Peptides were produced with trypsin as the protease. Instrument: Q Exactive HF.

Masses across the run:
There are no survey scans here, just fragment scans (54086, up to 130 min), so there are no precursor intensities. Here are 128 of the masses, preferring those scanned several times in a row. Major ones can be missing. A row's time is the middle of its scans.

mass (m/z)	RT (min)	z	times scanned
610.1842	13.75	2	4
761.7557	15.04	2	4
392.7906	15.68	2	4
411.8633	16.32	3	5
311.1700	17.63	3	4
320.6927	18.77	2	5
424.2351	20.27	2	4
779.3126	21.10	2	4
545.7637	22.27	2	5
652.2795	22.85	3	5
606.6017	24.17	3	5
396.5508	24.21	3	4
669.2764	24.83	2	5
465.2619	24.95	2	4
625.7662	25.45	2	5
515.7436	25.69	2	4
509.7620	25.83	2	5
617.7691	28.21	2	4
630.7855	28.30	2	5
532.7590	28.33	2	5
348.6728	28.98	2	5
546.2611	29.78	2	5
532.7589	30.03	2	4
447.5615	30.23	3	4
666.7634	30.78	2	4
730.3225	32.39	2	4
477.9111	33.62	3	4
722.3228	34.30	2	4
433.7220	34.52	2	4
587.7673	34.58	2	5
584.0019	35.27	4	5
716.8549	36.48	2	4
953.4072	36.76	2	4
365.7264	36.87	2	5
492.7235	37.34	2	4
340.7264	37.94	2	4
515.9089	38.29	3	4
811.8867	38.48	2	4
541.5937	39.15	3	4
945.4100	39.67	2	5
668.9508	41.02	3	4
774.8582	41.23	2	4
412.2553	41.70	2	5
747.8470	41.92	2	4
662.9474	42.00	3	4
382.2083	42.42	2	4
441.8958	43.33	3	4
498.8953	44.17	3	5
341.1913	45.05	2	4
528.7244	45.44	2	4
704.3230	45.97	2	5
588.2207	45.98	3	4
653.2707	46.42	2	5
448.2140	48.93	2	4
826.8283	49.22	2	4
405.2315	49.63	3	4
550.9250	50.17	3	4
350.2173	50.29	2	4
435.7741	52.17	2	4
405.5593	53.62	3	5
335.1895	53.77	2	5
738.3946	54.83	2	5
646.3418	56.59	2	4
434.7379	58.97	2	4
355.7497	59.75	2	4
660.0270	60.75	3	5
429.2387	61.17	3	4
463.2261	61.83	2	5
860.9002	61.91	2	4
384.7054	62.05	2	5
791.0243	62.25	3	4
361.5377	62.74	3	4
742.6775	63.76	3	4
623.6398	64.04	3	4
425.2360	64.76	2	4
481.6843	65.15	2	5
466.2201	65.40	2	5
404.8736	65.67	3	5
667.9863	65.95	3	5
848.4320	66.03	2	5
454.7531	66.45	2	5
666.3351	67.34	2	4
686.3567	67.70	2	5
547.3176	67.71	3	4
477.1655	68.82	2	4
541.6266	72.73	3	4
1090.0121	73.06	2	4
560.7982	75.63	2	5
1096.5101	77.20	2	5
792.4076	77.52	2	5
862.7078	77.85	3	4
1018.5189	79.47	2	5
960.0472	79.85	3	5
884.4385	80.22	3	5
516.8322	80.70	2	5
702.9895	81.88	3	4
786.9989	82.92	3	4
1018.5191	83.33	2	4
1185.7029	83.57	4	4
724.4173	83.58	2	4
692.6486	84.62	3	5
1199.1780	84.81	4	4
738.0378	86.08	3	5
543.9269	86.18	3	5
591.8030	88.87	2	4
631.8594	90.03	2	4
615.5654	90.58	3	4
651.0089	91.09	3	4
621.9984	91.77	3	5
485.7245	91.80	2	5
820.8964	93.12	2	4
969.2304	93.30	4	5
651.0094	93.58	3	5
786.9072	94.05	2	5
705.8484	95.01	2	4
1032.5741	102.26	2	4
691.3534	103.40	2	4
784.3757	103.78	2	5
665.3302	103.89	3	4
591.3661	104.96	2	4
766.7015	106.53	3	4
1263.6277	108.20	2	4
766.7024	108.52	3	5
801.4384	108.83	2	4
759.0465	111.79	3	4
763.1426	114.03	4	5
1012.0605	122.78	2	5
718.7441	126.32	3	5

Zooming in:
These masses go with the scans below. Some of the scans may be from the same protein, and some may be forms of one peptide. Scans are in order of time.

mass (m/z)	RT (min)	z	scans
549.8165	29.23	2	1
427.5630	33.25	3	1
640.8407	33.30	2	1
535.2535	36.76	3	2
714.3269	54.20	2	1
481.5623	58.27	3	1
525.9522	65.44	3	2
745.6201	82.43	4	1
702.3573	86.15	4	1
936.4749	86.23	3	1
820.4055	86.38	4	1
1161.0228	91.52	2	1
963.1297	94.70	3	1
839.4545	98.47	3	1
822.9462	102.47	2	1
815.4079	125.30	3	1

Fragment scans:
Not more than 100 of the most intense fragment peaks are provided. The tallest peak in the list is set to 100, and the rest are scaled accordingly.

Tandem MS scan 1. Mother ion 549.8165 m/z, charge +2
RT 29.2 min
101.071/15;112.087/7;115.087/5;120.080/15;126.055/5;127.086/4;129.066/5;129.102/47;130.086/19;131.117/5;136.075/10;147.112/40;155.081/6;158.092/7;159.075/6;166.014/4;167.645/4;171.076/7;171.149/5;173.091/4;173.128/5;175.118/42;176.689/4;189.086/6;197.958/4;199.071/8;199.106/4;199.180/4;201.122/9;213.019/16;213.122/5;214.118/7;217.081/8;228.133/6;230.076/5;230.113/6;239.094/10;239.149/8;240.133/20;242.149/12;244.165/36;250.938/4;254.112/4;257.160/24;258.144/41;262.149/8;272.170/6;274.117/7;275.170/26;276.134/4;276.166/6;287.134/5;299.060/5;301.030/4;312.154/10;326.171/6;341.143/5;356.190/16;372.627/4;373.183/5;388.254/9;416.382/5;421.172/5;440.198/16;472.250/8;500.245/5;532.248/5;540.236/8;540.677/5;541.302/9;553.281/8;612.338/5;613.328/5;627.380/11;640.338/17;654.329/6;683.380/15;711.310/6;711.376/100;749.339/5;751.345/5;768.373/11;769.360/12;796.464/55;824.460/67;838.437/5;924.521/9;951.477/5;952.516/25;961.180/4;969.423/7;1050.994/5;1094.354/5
Top hit: SREVPAAIQK
Probability: 0.80
Alternatives: SERVPAAIQK (0.05)
The order of two neighbouring residues is in doubt.
Ion assignments, assuming the first:
101.071	Q immonium
112.087	R-NH3 immonium
129.102	y1-H2O
130.086	y1-NH3
147.112	y1
240.133	int(PAA)
257.160	y2-H2O
258.144	y2-NH3
275.170	y2
326.171	int(EVP)
356.190	b7++
373.183	b3
388.254	y3
472.250	b4
541.302	precursor-NH3++
627.380	y6
640.338	b6
683.380	a7
711.376	b7
796.464	a8
824.460	b8
924.521	a9
952.516	b9

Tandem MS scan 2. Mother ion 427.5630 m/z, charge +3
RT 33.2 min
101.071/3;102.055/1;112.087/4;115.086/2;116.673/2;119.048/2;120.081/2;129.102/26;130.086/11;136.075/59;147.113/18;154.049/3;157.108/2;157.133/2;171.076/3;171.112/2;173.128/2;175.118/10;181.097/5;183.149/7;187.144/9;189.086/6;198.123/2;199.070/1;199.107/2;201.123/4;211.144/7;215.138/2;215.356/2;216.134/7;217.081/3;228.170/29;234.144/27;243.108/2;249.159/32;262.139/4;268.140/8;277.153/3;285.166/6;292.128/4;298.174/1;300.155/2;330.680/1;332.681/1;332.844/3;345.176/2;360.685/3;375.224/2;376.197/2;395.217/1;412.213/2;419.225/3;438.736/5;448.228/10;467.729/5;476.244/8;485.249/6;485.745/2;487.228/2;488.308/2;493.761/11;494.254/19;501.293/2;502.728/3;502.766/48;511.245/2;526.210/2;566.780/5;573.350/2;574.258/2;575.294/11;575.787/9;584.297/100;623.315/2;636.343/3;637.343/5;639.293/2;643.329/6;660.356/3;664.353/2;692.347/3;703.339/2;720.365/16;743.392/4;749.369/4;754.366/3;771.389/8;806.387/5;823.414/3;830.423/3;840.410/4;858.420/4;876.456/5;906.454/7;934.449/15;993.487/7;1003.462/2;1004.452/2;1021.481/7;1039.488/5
Top hit: IYQRPFGGQSK
Probability: 0.99
Ion assignments:
101.071	Q immonium
112.087	R-NH3 immonium
120.081	F immonium
129.102	y1-H2O
130.086	y1-NH3
136.075	Y immonium
147.113	y1
216.134	y2-H2O
234.144	y2
243.108	int(GGQ)
249.159	a2
277.153	b2
285.166	int(QR)
292.128	int(YQ)
345.176	y3-NH3
360.685	y7++
419.225	y4
438.736	y8++
448.228	int(YQR)
476.244	y5
487.228	int(PFGGQ)
493.761	y9-H2O++
494.254	y9-NH3++
502.766	y9++
574.258	int(PFGGQS)
575.294	y10-H2O++
575.787	y10-NH3++
584.297	y10++
623.315	y6
703.339	y7-NH3
720.365	y7

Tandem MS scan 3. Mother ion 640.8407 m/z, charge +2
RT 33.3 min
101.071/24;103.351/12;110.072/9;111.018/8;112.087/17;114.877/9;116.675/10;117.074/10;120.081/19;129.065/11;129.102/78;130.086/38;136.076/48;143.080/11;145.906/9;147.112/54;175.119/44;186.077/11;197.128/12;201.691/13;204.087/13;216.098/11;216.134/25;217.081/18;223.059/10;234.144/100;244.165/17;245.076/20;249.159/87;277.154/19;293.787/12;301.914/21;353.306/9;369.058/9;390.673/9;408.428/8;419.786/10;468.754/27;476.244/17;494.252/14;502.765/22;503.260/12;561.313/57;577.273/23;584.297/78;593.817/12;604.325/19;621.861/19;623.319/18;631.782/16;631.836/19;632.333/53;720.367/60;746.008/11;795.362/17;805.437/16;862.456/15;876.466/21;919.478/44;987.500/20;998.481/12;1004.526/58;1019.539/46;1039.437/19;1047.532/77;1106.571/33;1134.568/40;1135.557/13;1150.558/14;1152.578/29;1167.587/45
Same neutral mass as scan 2, at another charge and at about the same time. Recurring here: scan 2's b2, y1, y2, y5, y6, y7, y9++ and y10++.
Top hit: IYQRPFGGQSK
Probability: 0.99
Ion assignments:
101.071	Q immonium
112.087	R-NH3 immonium
120.081	F immonium
129.102	y1-H2O
130.086	y1-NH3
136.076	Y immonium
147.112	y1
216.098	int(QS)
216.134	y2-H2O
234.144	y2
249.159	a2
277.154	b2
476.244	y5
494.252	y9-NH3++
502.765	y9++
561.313	b4
584.297	y10++
623.319	y6
631.836	precursor-H2O++
720.367	y7
805.437	b6
862.456	b7
876.466	y8
919.478	b8
987.500	y9-NH3
1004.526	y9
1019.539	a9
1047.532	b9
1106.571	a10
1134.568	b10
1150.558	y10-NH3
1167.587	y10

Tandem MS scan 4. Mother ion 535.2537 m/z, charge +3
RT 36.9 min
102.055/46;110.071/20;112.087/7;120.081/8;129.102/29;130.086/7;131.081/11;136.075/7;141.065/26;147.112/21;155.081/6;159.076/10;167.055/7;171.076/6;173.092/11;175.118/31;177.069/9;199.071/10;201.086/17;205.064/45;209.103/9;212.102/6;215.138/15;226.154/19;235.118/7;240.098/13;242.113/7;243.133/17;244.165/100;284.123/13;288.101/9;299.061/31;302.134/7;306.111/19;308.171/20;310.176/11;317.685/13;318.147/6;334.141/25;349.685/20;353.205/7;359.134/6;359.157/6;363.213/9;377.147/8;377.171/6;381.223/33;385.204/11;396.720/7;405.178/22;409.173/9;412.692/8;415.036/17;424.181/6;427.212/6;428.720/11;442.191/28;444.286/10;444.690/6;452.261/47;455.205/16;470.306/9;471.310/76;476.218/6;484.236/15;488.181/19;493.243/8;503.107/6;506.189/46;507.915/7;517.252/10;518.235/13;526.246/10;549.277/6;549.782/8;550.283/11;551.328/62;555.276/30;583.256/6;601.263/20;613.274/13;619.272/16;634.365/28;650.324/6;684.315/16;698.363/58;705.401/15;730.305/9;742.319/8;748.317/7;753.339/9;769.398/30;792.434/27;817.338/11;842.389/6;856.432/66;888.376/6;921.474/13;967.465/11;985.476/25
Top hit: M(+15.99)GTAEIESAM(+15.99)VAHPK
Probability: 0.99
Ion assignments:
102.055	E immonium
110.071	H immonium
129.102	y1-H2O
130.086	y1-NH3
131.081	int(GT-CO)
141.065	b2-CH4SO
147.112	y1
155.081	int(TA-H2O)
159.076	int(GT)
173.092	int(TA)
177.069	a2
201.086	int(AE)
205.064	b2
209.103	int(AH)
215.138	int(EI-CO)
226.154	y2-H2O
235.118	int(HP)
242.113	b3-CH4SO
243.133	int(EI)
244.165	y2
284.123	int(TAE-H2O)
288.101	b3-H2O
302.134	int(TAE)
306.111	b3
308.171	int(VAH)
317.685	y6-CH4SO++
318.147	int(AM(+15.99)V)
349.685	y6++
353.205	y7-CH4SO++
359.134	b4-H2O
359.157	int(GTAE)
363.213	y3-H2O
377.147	b4
381.223	y3
385.204	y7++
396.720	y8-CH4SO++
405.178	int(SAM(+15.99)V)
428.720	y8++
442.191	b5-CH4SO
452.261	y4
455.205	int(M(+15.99)VAH)
484.236	y9-H2O++
488.181	b5-H2O
493.243	y9++
506.189	b5
549.782	y10++
550.283	y10++ isotope
551.328	y5
555.276	b6-CH4SO
601.263	b6-H2O
619.272	b6
634.365	y6-CH4SO
684.315	b7-CH4SO
698.363	y6
705.401	y7-CH4SO
730.305	b7-H2O
748.317	b7
769.398	y7
792.434	y8-CH4SO
817.338	b8-H2O
842.389	b9-CH4SO
856.432	y8
888.376	b9-H2O
921.474	y9-CH4SO
967.465	y9-H2O
985.476	y9

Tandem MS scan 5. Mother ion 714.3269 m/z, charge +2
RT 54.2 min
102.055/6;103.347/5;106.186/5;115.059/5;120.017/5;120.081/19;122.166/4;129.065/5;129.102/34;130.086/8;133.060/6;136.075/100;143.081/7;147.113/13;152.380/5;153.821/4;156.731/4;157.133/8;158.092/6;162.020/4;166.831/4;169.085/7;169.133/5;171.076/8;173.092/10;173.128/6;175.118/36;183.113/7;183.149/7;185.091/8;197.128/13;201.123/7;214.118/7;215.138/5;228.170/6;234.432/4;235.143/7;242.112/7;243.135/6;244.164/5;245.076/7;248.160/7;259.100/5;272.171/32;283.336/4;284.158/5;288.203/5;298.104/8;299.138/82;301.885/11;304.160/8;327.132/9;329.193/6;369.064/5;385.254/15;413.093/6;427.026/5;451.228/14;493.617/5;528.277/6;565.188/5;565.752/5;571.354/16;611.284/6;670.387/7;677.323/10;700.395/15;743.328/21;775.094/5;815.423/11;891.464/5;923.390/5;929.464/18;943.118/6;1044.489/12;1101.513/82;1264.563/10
Top hit: YYGDNDESVLPR
Probability: 0.75
Ion assignments:
102.055	E immonium
136.075	Y immonium
158.092	y1-NH3
175.118	y1
245.076	int(DE)
272.171	y2
299.138	a2
327.132	b2
385.254	y3
571.354	y5
700.395	y6
815.423	y7
929.464	y8
1044.489	y9
1101.513	y10
1264.563	y11

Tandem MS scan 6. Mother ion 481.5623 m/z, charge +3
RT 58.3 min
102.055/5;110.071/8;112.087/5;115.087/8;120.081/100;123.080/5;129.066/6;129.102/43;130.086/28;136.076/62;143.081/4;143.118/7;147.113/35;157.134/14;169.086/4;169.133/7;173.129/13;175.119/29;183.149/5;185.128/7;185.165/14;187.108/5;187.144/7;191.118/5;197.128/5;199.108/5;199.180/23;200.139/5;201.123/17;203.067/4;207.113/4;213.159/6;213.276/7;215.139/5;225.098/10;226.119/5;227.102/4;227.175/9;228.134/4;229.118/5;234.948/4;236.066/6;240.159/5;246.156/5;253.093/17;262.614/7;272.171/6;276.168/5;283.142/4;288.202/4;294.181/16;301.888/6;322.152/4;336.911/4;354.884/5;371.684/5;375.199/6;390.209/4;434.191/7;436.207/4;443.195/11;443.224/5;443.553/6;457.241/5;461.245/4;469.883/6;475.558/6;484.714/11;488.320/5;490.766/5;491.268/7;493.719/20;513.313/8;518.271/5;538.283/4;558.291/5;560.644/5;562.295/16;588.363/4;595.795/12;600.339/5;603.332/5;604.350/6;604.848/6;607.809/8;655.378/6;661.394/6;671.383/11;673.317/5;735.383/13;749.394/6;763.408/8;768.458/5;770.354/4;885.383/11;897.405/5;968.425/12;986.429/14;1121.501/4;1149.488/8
Top hit: DHDRFVDTYFK
Probability: 0.99
Ion assignments:
110.071	H immonium
112.087	R-NH3 immonium
120.081	F immonium
129.102	y1-H2O
130.086	y1-NH3
136.076	Y immonium
147.113	y1
225.098	a2
253.093	b2
262.614	b4++
276.168	y2-H2O
294.181	y2
434.191	b7-H2O++
443.195	b7++
457.241	y3
475.558	precursor-H2O+++
484.714	b8-H2O++
493.719	b8++
518.271	int(DRFV)
538.283	y8++
558.291	y4
595.795	y9++
673.317	y5
770.354	b6
885.383	b7
968.425	b8-H2O
986.429	b8
1121.501	a9
1149.488	b9

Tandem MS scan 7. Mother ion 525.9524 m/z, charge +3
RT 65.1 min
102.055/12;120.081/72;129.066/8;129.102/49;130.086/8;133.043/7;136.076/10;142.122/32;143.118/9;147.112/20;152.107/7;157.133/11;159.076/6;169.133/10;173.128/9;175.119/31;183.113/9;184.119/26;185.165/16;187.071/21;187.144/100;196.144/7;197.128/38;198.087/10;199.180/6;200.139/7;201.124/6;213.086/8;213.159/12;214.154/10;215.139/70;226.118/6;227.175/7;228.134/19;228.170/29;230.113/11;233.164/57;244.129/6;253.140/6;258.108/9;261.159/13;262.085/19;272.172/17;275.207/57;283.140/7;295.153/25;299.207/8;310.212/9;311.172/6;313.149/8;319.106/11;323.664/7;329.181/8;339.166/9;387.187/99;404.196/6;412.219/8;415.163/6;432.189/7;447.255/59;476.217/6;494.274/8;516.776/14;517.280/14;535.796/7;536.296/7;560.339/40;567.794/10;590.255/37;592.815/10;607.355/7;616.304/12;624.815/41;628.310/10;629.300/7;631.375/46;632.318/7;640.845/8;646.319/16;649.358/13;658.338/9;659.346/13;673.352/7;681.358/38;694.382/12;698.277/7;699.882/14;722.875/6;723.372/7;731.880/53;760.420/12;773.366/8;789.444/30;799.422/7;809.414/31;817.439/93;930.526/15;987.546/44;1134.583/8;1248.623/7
Top hit: no confident match

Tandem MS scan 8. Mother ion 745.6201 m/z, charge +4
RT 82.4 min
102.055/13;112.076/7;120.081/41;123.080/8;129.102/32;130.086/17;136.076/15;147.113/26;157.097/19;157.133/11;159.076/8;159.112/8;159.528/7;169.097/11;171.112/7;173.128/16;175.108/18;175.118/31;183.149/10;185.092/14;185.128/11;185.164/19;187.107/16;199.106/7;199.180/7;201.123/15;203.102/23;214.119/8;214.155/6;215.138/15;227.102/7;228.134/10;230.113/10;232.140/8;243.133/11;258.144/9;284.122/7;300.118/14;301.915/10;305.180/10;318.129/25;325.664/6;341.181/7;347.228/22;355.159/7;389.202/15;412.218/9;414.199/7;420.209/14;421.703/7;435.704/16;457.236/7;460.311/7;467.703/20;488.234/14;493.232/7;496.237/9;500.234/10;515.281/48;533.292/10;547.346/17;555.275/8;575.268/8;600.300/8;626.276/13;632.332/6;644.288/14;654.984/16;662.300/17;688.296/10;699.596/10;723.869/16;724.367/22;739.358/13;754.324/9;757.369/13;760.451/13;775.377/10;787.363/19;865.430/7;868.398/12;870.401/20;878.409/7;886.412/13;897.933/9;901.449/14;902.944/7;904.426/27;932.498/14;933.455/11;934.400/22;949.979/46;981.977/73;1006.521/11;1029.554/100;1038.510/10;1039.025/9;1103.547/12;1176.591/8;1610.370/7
Top hit: TTDVTGSIELPEGKEM(+15.99)VM(+15.99)PGDNVSITVK
Probability: 0.99
Ion assignments:
102.055	E immonium
129.102	y1-H2O
130.086	y1-NH3
147.113	y1
175.108	a2
185.092	b2-H2O
203.102	b2
258.144	int(VTG)
284.122	int(PEG)
300.118	b3-H2O
318.129	b3
347.228	y3
412.218	int(PEGK)
460.311	y4
500.234	b5-H2O
515.281	y10++
547.346	y5
575.268	b6
644.288	b7-H2O
654.984	y18+++
662.300	b7
688.296	int(PEGKEM(+15.99))
757.369	b8-H2O
760.451	y7
775.377	b8
886.412	b9-H2O
901.449	y17-CH4SO++
904.426	b9
932.498	y9
933.455	y17++
949.979	y18-CH4SO++
981.977	y18++
1006.521	y19-CH4SO++
1029.554	y10
1038.510	y19++
1176.591	y11

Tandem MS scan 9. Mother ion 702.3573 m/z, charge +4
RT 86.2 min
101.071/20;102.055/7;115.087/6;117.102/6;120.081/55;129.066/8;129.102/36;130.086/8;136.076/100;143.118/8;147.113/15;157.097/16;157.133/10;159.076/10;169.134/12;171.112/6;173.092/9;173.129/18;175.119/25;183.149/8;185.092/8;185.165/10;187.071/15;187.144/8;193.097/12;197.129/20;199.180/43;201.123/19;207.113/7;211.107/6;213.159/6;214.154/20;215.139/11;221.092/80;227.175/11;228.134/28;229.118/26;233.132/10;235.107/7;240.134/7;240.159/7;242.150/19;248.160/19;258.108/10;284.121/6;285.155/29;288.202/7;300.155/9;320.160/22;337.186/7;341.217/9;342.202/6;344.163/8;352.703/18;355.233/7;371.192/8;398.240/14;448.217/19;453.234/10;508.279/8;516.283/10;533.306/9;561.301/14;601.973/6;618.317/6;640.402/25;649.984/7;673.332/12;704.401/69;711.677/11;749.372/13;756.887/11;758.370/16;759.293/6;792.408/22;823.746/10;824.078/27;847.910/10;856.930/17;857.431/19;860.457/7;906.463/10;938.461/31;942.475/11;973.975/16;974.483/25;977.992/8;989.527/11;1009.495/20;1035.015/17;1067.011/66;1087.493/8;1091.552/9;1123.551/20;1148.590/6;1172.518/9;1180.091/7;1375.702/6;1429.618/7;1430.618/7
Top hit: YGVQLIDAAYEAHEEKGEVPVM(+15.99)ITK
Probability: 0.99
Ion assignments:
101.071	Q immonium
102.055	E immonium
129.102	y1-H2O
130.086	y1-NH3
136.076	Y immonium
147.113	y1
157.097	int(GV)
159.076	int(DA-CO)
169.134	int(VP-CO)
187.071	int(DA)
187.144	int(IT-CO)
193.097	a2
197.129	int(VP)
199.180	int(LI-CO)
201.123	int(ID-CO)
207.113	int(AY-CO)
214.154	int(QL-CO)
215.139	int(IT)
221.092	b2
227.175	int(LI)
228.134	int(VQ)
229.118	int(ID)
235.107	int(AY)
242.150	int(QL)
248.160	y2
258.108	int(DAA)
285.155	int(GVQ)
300.155	int(IDA)
320.160	b3
341.217	int(VQL)
342.202	int(LID)
344.163	int(PVM(+15.99))
352.703	y6++
355.233	int(QLI)
371.192	int(IDAA)
398.240	int(GVQL)
448.217	b4
508.279	y4
533.306	a5
561.301	b5
640.402	y6-CH4SO
673.332	y18+++
704.401	y6
711.677	y19+++
749.372	y20+++
756.887	y13++
792.408	y14++
856.930	y15++
857.431	y15++ isotope
860.457	b8
906.463	y16-CH4SO++
938.461	y16++
973.975	y17++
974.483	y17++ isotope
989.527	y9
1009.495	y18++
1035.015	y19-CH4SO++
1067.011	y19++
1091.552	y20-CH4SO++
1123.551	y20++
1180.091	y21++
1375.702	y12

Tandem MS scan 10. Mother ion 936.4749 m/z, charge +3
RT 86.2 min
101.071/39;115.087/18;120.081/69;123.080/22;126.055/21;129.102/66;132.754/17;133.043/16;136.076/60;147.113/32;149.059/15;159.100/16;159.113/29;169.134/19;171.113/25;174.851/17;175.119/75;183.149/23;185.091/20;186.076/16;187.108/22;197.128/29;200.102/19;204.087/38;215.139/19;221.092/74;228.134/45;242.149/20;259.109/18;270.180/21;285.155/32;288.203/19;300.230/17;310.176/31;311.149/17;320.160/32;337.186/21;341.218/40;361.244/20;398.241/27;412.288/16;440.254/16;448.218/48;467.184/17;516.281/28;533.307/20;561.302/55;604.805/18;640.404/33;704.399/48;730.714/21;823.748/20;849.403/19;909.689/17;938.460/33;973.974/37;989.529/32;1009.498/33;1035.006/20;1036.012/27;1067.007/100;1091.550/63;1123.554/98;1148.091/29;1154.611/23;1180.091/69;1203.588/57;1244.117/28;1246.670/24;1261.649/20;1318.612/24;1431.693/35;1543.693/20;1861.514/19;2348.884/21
Top hit: YGVQLIDAAYEAHEEKGEVPVM(+15.99)ITK isolated at M+1
Probability: 0.95
Ion assignments:
101.071	Q immonium
129.102	y1-H2O
136.076	Y immonium
147.113	y1
221.092	b2
285.155	int(GVQ)
320.160	b3
341.218	int(VQL)
361.244	y3
398.241	int(GVQL)
448.218	b4
467.184	int(EAHE)
533.307	a5
561.302	b5
640.404	y6-CH4SO
704.399	y6
938.460	y16++
973.974	y17++
989.529	y9
1009.498	y18++
1035.006	y19-CH4SO++
1067.007	y19++
1091.550	y20-CH4SO++
1123.554	y20++
1148.091	y21-CH4SO++
1180.091	y21++
1244.117	y22++
1246.670	y11
1431.693	b13
1543.693	b14-NH3

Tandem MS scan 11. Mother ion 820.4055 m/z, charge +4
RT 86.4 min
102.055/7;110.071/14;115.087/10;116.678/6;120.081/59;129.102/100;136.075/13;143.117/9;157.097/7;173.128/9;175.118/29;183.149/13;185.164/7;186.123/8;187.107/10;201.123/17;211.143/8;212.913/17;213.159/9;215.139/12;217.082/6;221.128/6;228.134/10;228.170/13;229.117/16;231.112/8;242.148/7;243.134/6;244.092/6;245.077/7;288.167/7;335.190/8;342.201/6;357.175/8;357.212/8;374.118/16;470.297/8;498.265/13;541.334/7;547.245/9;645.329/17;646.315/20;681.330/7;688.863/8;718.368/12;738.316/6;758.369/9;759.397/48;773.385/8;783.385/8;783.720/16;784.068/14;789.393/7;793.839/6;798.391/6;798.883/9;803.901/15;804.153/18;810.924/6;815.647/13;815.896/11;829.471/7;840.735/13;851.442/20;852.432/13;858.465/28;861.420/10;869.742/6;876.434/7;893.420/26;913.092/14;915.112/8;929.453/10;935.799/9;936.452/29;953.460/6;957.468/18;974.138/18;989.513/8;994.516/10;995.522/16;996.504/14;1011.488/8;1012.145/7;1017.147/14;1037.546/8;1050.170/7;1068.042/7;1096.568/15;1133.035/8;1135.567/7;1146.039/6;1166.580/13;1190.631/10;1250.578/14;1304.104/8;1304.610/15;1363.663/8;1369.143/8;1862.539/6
Top hit: KVEIAESGDSSFIKGDQM(+15.99)ELTHVLVENER isolated at M+2
Probability: 0.98
Ion assignments:
102.055	E immonium
110.071	H immonium
120.081	F immonium
175.118	y1
185.164	int(VL-CO)
186.123	int(KG)
201.123	int(VE-CO)
211.143	b2-NH3
213.159	int(VL)
215.139	int(LT)
217.082	int(ES)
228.170	b2
229.117	int(VE)
243.134	int(EI)
244.092	int(DQ)
342.201	int(VEI)
357.212	b3
470.297	b4
498.265	y8++
541.334	b5
547.245	y4
646.315	y5
759.397	y6
783.385	y20+++
783.720	y20+++ isotope
798.391	y13-H2O++
798.883	y13-NH3++
803.901	precursor-CH4SO++++
804.153	precursor-CH4SO++++ isotope
815.647	precursor-NH3++++
815.896	precursor-NH3++++ isotope
840.735	y22+++
858.465	y7
861.420	y15-CH4SO++
869.742	y23+++
893.420	y15++
929.453	b9
957.468	y16++
974.138	y26+++
995.522	y8
1017.147	y27+++
1050.170	y28+++
1096.568	y9
1133.035	b21-NH3++
1250.578	b12
1304.104	y23++
1304.610	y23++ isotope
1363.663	b13

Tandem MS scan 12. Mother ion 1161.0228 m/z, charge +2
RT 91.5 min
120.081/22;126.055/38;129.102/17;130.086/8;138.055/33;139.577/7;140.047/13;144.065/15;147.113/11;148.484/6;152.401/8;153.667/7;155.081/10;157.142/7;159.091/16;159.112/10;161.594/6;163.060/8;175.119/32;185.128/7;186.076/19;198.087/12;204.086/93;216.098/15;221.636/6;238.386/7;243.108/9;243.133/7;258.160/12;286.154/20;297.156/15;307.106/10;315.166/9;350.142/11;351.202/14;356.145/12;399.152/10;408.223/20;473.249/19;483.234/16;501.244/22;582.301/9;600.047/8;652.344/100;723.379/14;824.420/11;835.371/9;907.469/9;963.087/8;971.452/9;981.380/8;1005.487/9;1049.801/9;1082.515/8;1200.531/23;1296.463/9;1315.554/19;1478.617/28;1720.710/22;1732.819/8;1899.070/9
Top hit: AGSVWVNQYDGGDM(+15.99)TAPFGGFK isolated at M+1
Probability: 0.99
Ion assignments:
120.081	F immonium
129.102	y1-H2O
130.086	y1-NH3
147.113	y1
159.091	W immonium
198.087	b3-H2O
216.098	b3
243.108	int(NQ)
258.160	int(VW-CO)
286.154	int(VW)
297.156	b4-H2O
315.166	b4
351.202	y3
408.223	y4
473.249	a5
483.234	b5-H2O
501.244	b5
582.301	b6-H2O
652.344	y6
723.379	y7
824.420	y8
907.469	y9-CH4SO
971.452	y9
1005.487	b9
1200.531	y12
1315.554	y13
1478.617	y14
1720.710	y16

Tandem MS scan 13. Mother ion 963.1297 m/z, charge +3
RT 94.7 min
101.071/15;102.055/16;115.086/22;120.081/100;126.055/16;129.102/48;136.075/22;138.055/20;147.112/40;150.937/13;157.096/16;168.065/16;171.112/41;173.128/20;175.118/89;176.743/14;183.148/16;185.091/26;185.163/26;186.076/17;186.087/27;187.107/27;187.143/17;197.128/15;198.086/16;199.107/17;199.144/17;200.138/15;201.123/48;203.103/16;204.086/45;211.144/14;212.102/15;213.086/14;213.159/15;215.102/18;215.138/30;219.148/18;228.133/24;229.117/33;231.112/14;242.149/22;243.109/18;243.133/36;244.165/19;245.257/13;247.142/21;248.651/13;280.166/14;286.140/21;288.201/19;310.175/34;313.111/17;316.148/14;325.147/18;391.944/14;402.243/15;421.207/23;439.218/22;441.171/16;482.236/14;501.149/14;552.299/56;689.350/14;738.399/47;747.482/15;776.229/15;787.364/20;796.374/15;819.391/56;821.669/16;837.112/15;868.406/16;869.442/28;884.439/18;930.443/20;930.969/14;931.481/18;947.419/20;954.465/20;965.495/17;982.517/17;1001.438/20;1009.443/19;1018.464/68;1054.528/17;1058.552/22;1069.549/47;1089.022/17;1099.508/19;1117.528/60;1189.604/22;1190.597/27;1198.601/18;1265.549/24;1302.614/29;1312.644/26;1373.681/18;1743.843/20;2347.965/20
Top hit: ELGM(+15.99)HSYLAVGQGSQNESLMSVIEYK isolated at M+1
Probability: 0.95
Alternatives: ELGMH(+15.99)SYLAVGQGSQNESLMSVIEYK isolated at M+1 (0.05)
The site of the modification is ambiguous.
Ion assignments, assuming the first:
101.071	Q immonium
102.055	a1
129.102	y1-H2O
136.075	Y immonium
147.112	y1
215.138	a2
228.133	int(AVG)
243.109	int(GQG)
243.133	b2
310.175	y2
421.207	y3-H2O
439.218	y3
552.299	y4
738.399	y6
869.442	y7
947.419	b8
954.465	b9-CH4SO
965.495	y8-NH3
982.517	y8
1018.464	b9
1069.549	y9
1099.508	b10-H2O
1117.528	b10
1198.601	y10
1302.614	b12
1312.644	y11

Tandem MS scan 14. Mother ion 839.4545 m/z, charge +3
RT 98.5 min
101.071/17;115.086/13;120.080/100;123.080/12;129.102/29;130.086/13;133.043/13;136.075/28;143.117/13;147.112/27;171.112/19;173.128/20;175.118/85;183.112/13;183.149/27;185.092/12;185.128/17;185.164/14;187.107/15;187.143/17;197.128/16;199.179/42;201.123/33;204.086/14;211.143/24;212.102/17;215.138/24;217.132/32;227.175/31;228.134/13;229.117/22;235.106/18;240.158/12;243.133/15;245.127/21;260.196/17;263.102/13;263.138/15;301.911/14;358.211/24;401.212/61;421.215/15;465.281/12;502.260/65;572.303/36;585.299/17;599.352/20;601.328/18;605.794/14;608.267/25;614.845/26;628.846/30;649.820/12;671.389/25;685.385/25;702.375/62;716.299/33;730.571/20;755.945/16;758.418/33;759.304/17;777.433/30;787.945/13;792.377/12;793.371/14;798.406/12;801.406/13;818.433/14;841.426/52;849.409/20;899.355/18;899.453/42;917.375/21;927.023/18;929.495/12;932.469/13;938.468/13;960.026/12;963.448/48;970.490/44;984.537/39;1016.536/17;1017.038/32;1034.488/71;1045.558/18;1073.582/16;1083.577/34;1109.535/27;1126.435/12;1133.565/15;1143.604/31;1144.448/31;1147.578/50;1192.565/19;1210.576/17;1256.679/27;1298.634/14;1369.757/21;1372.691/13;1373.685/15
Top hit: IPFLQSDKVDLILANM(+15.99)TVTPER
Probability: 0.99
Ion assignments:
101.071	Q immonium
120.080	F immonium
175.118	y1
183.149	a2
211.143	b2
358.211	b3
401.212	y3
502.260	y4
572.303	b10++
599.352	b5
601.328	y5
628.846	b11++
685.385	b12++
702.375	y6
801.406	b7
849.409	y7
899.453	y8-CH4SO
929.495	b8
963.448	y8
970.490	y9-CH4SO
1034.488	y9
1083.577	y10-CH4SO
1143.604	b10
1147.578	y10
1256.679	b11
1369.757	b12

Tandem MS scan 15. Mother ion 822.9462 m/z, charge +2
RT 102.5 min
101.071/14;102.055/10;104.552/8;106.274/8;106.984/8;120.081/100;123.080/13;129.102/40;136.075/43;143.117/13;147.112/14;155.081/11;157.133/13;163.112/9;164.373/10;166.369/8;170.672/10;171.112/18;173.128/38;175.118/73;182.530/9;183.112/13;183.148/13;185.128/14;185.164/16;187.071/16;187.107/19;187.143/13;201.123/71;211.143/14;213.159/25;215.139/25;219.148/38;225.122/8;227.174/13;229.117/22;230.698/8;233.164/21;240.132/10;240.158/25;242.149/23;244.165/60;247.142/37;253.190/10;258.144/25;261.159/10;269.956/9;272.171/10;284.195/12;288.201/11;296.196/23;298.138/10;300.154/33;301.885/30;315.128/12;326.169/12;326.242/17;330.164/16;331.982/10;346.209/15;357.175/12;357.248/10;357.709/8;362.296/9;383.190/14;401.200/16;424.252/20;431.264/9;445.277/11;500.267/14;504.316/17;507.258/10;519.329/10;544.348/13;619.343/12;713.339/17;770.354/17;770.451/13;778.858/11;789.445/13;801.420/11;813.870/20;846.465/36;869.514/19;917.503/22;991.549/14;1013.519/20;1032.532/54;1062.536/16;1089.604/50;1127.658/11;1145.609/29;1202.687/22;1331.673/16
Top hit: VTLDALDAGAVDFLPK
Probability: 0.99
Ion assignments:
120.081	F immonium
129.102	y1-H2O
147.112	y1
173.128	a2
183.112	b2-H2O
201.123	b2
244.165	y2
296.196	b3-H2O
300.154	int(LDA)
315.128	int(DAGA)
330.164	int(TLD)
357.175	int(LDAG)
357.248	y3
401.200	int(TLDA)
500.267	b5
504.316	y4
619.343	y5
789.445	y7
846.465	y8
917.503	y9
1032.532	y10
1145.609	y11
1331.673	y13

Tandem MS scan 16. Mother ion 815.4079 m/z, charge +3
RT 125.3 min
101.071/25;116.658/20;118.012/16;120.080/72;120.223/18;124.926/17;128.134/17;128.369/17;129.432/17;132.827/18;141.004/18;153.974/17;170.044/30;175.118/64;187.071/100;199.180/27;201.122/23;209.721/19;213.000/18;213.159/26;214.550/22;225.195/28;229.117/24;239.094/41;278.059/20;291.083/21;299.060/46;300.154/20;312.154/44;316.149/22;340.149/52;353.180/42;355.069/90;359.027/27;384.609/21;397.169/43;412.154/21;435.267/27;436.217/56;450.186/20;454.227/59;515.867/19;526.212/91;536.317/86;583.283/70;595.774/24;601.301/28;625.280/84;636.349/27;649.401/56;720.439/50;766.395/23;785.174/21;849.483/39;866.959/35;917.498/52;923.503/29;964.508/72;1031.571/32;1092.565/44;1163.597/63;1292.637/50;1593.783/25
Top hit: (-17.03)-QDIGEVLIDSVEAQDEALTFIR
Probability: 0.99
Ion assignments:
101.071	Q immonium
120.080	F immonium
175.118	y1
187.071	int(GE)
201.122	int(DI-CO)
213.159	int(VL)
229.117	int(DI)
300.154	int(IGE)
312.154	a3
316.149	int(IDS)
340.149	b3
397.169	b4
435.267	y3
526.212	b5
536.317	y4
625.280	b6
649.401	y5
720.439	y6
849.483	y7
964.508	y8
1092.565	y9
1163.597	y10
1292.637	y11
1593.783	y14

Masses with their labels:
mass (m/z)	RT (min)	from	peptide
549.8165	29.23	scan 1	SREVPAAIQK (uncertain)
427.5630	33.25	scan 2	IYQRPFGGQSK
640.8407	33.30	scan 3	IYQRPFGGQSK
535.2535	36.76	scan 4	M(+15.99)GTAEIESAM(+15.99)VAHPK
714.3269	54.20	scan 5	YYGDNDESVLPR (uncertain)
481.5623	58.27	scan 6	DHDRFVDTYFK
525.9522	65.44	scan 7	unknown
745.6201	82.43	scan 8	TTDVTGSIELPEGKEM(+15.99)VM(+15.99)PGDNVSITVK
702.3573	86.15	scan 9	YGVQLIDAAYEAHEEKGEVPVM(+15.99)ITK
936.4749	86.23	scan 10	YGVQLIDAAYEAHEEKGEVPVM(+15.99)ITK isolated at M+1
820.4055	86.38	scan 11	KVEIAESGDSSFIKGDQM(+15.99)ELTHVLVENER isolated at M+2
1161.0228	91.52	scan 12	AGSVWVNQYDGGDM(+15.99)TAPFGGFK isolated at M+1
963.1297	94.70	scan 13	ELGM(+15.99)HSYLAVGQGSQNESLMSVIEYK isolated at M+1 (site uncertain)
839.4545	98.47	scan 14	IPFLQSDKVDLILANM(+15.99)TVTPER
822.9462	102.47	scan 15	VTLDALDAGAVDFLPK
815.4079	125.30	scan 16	(-17.03)-QDIGEVLIDSVEAQDEALTFIR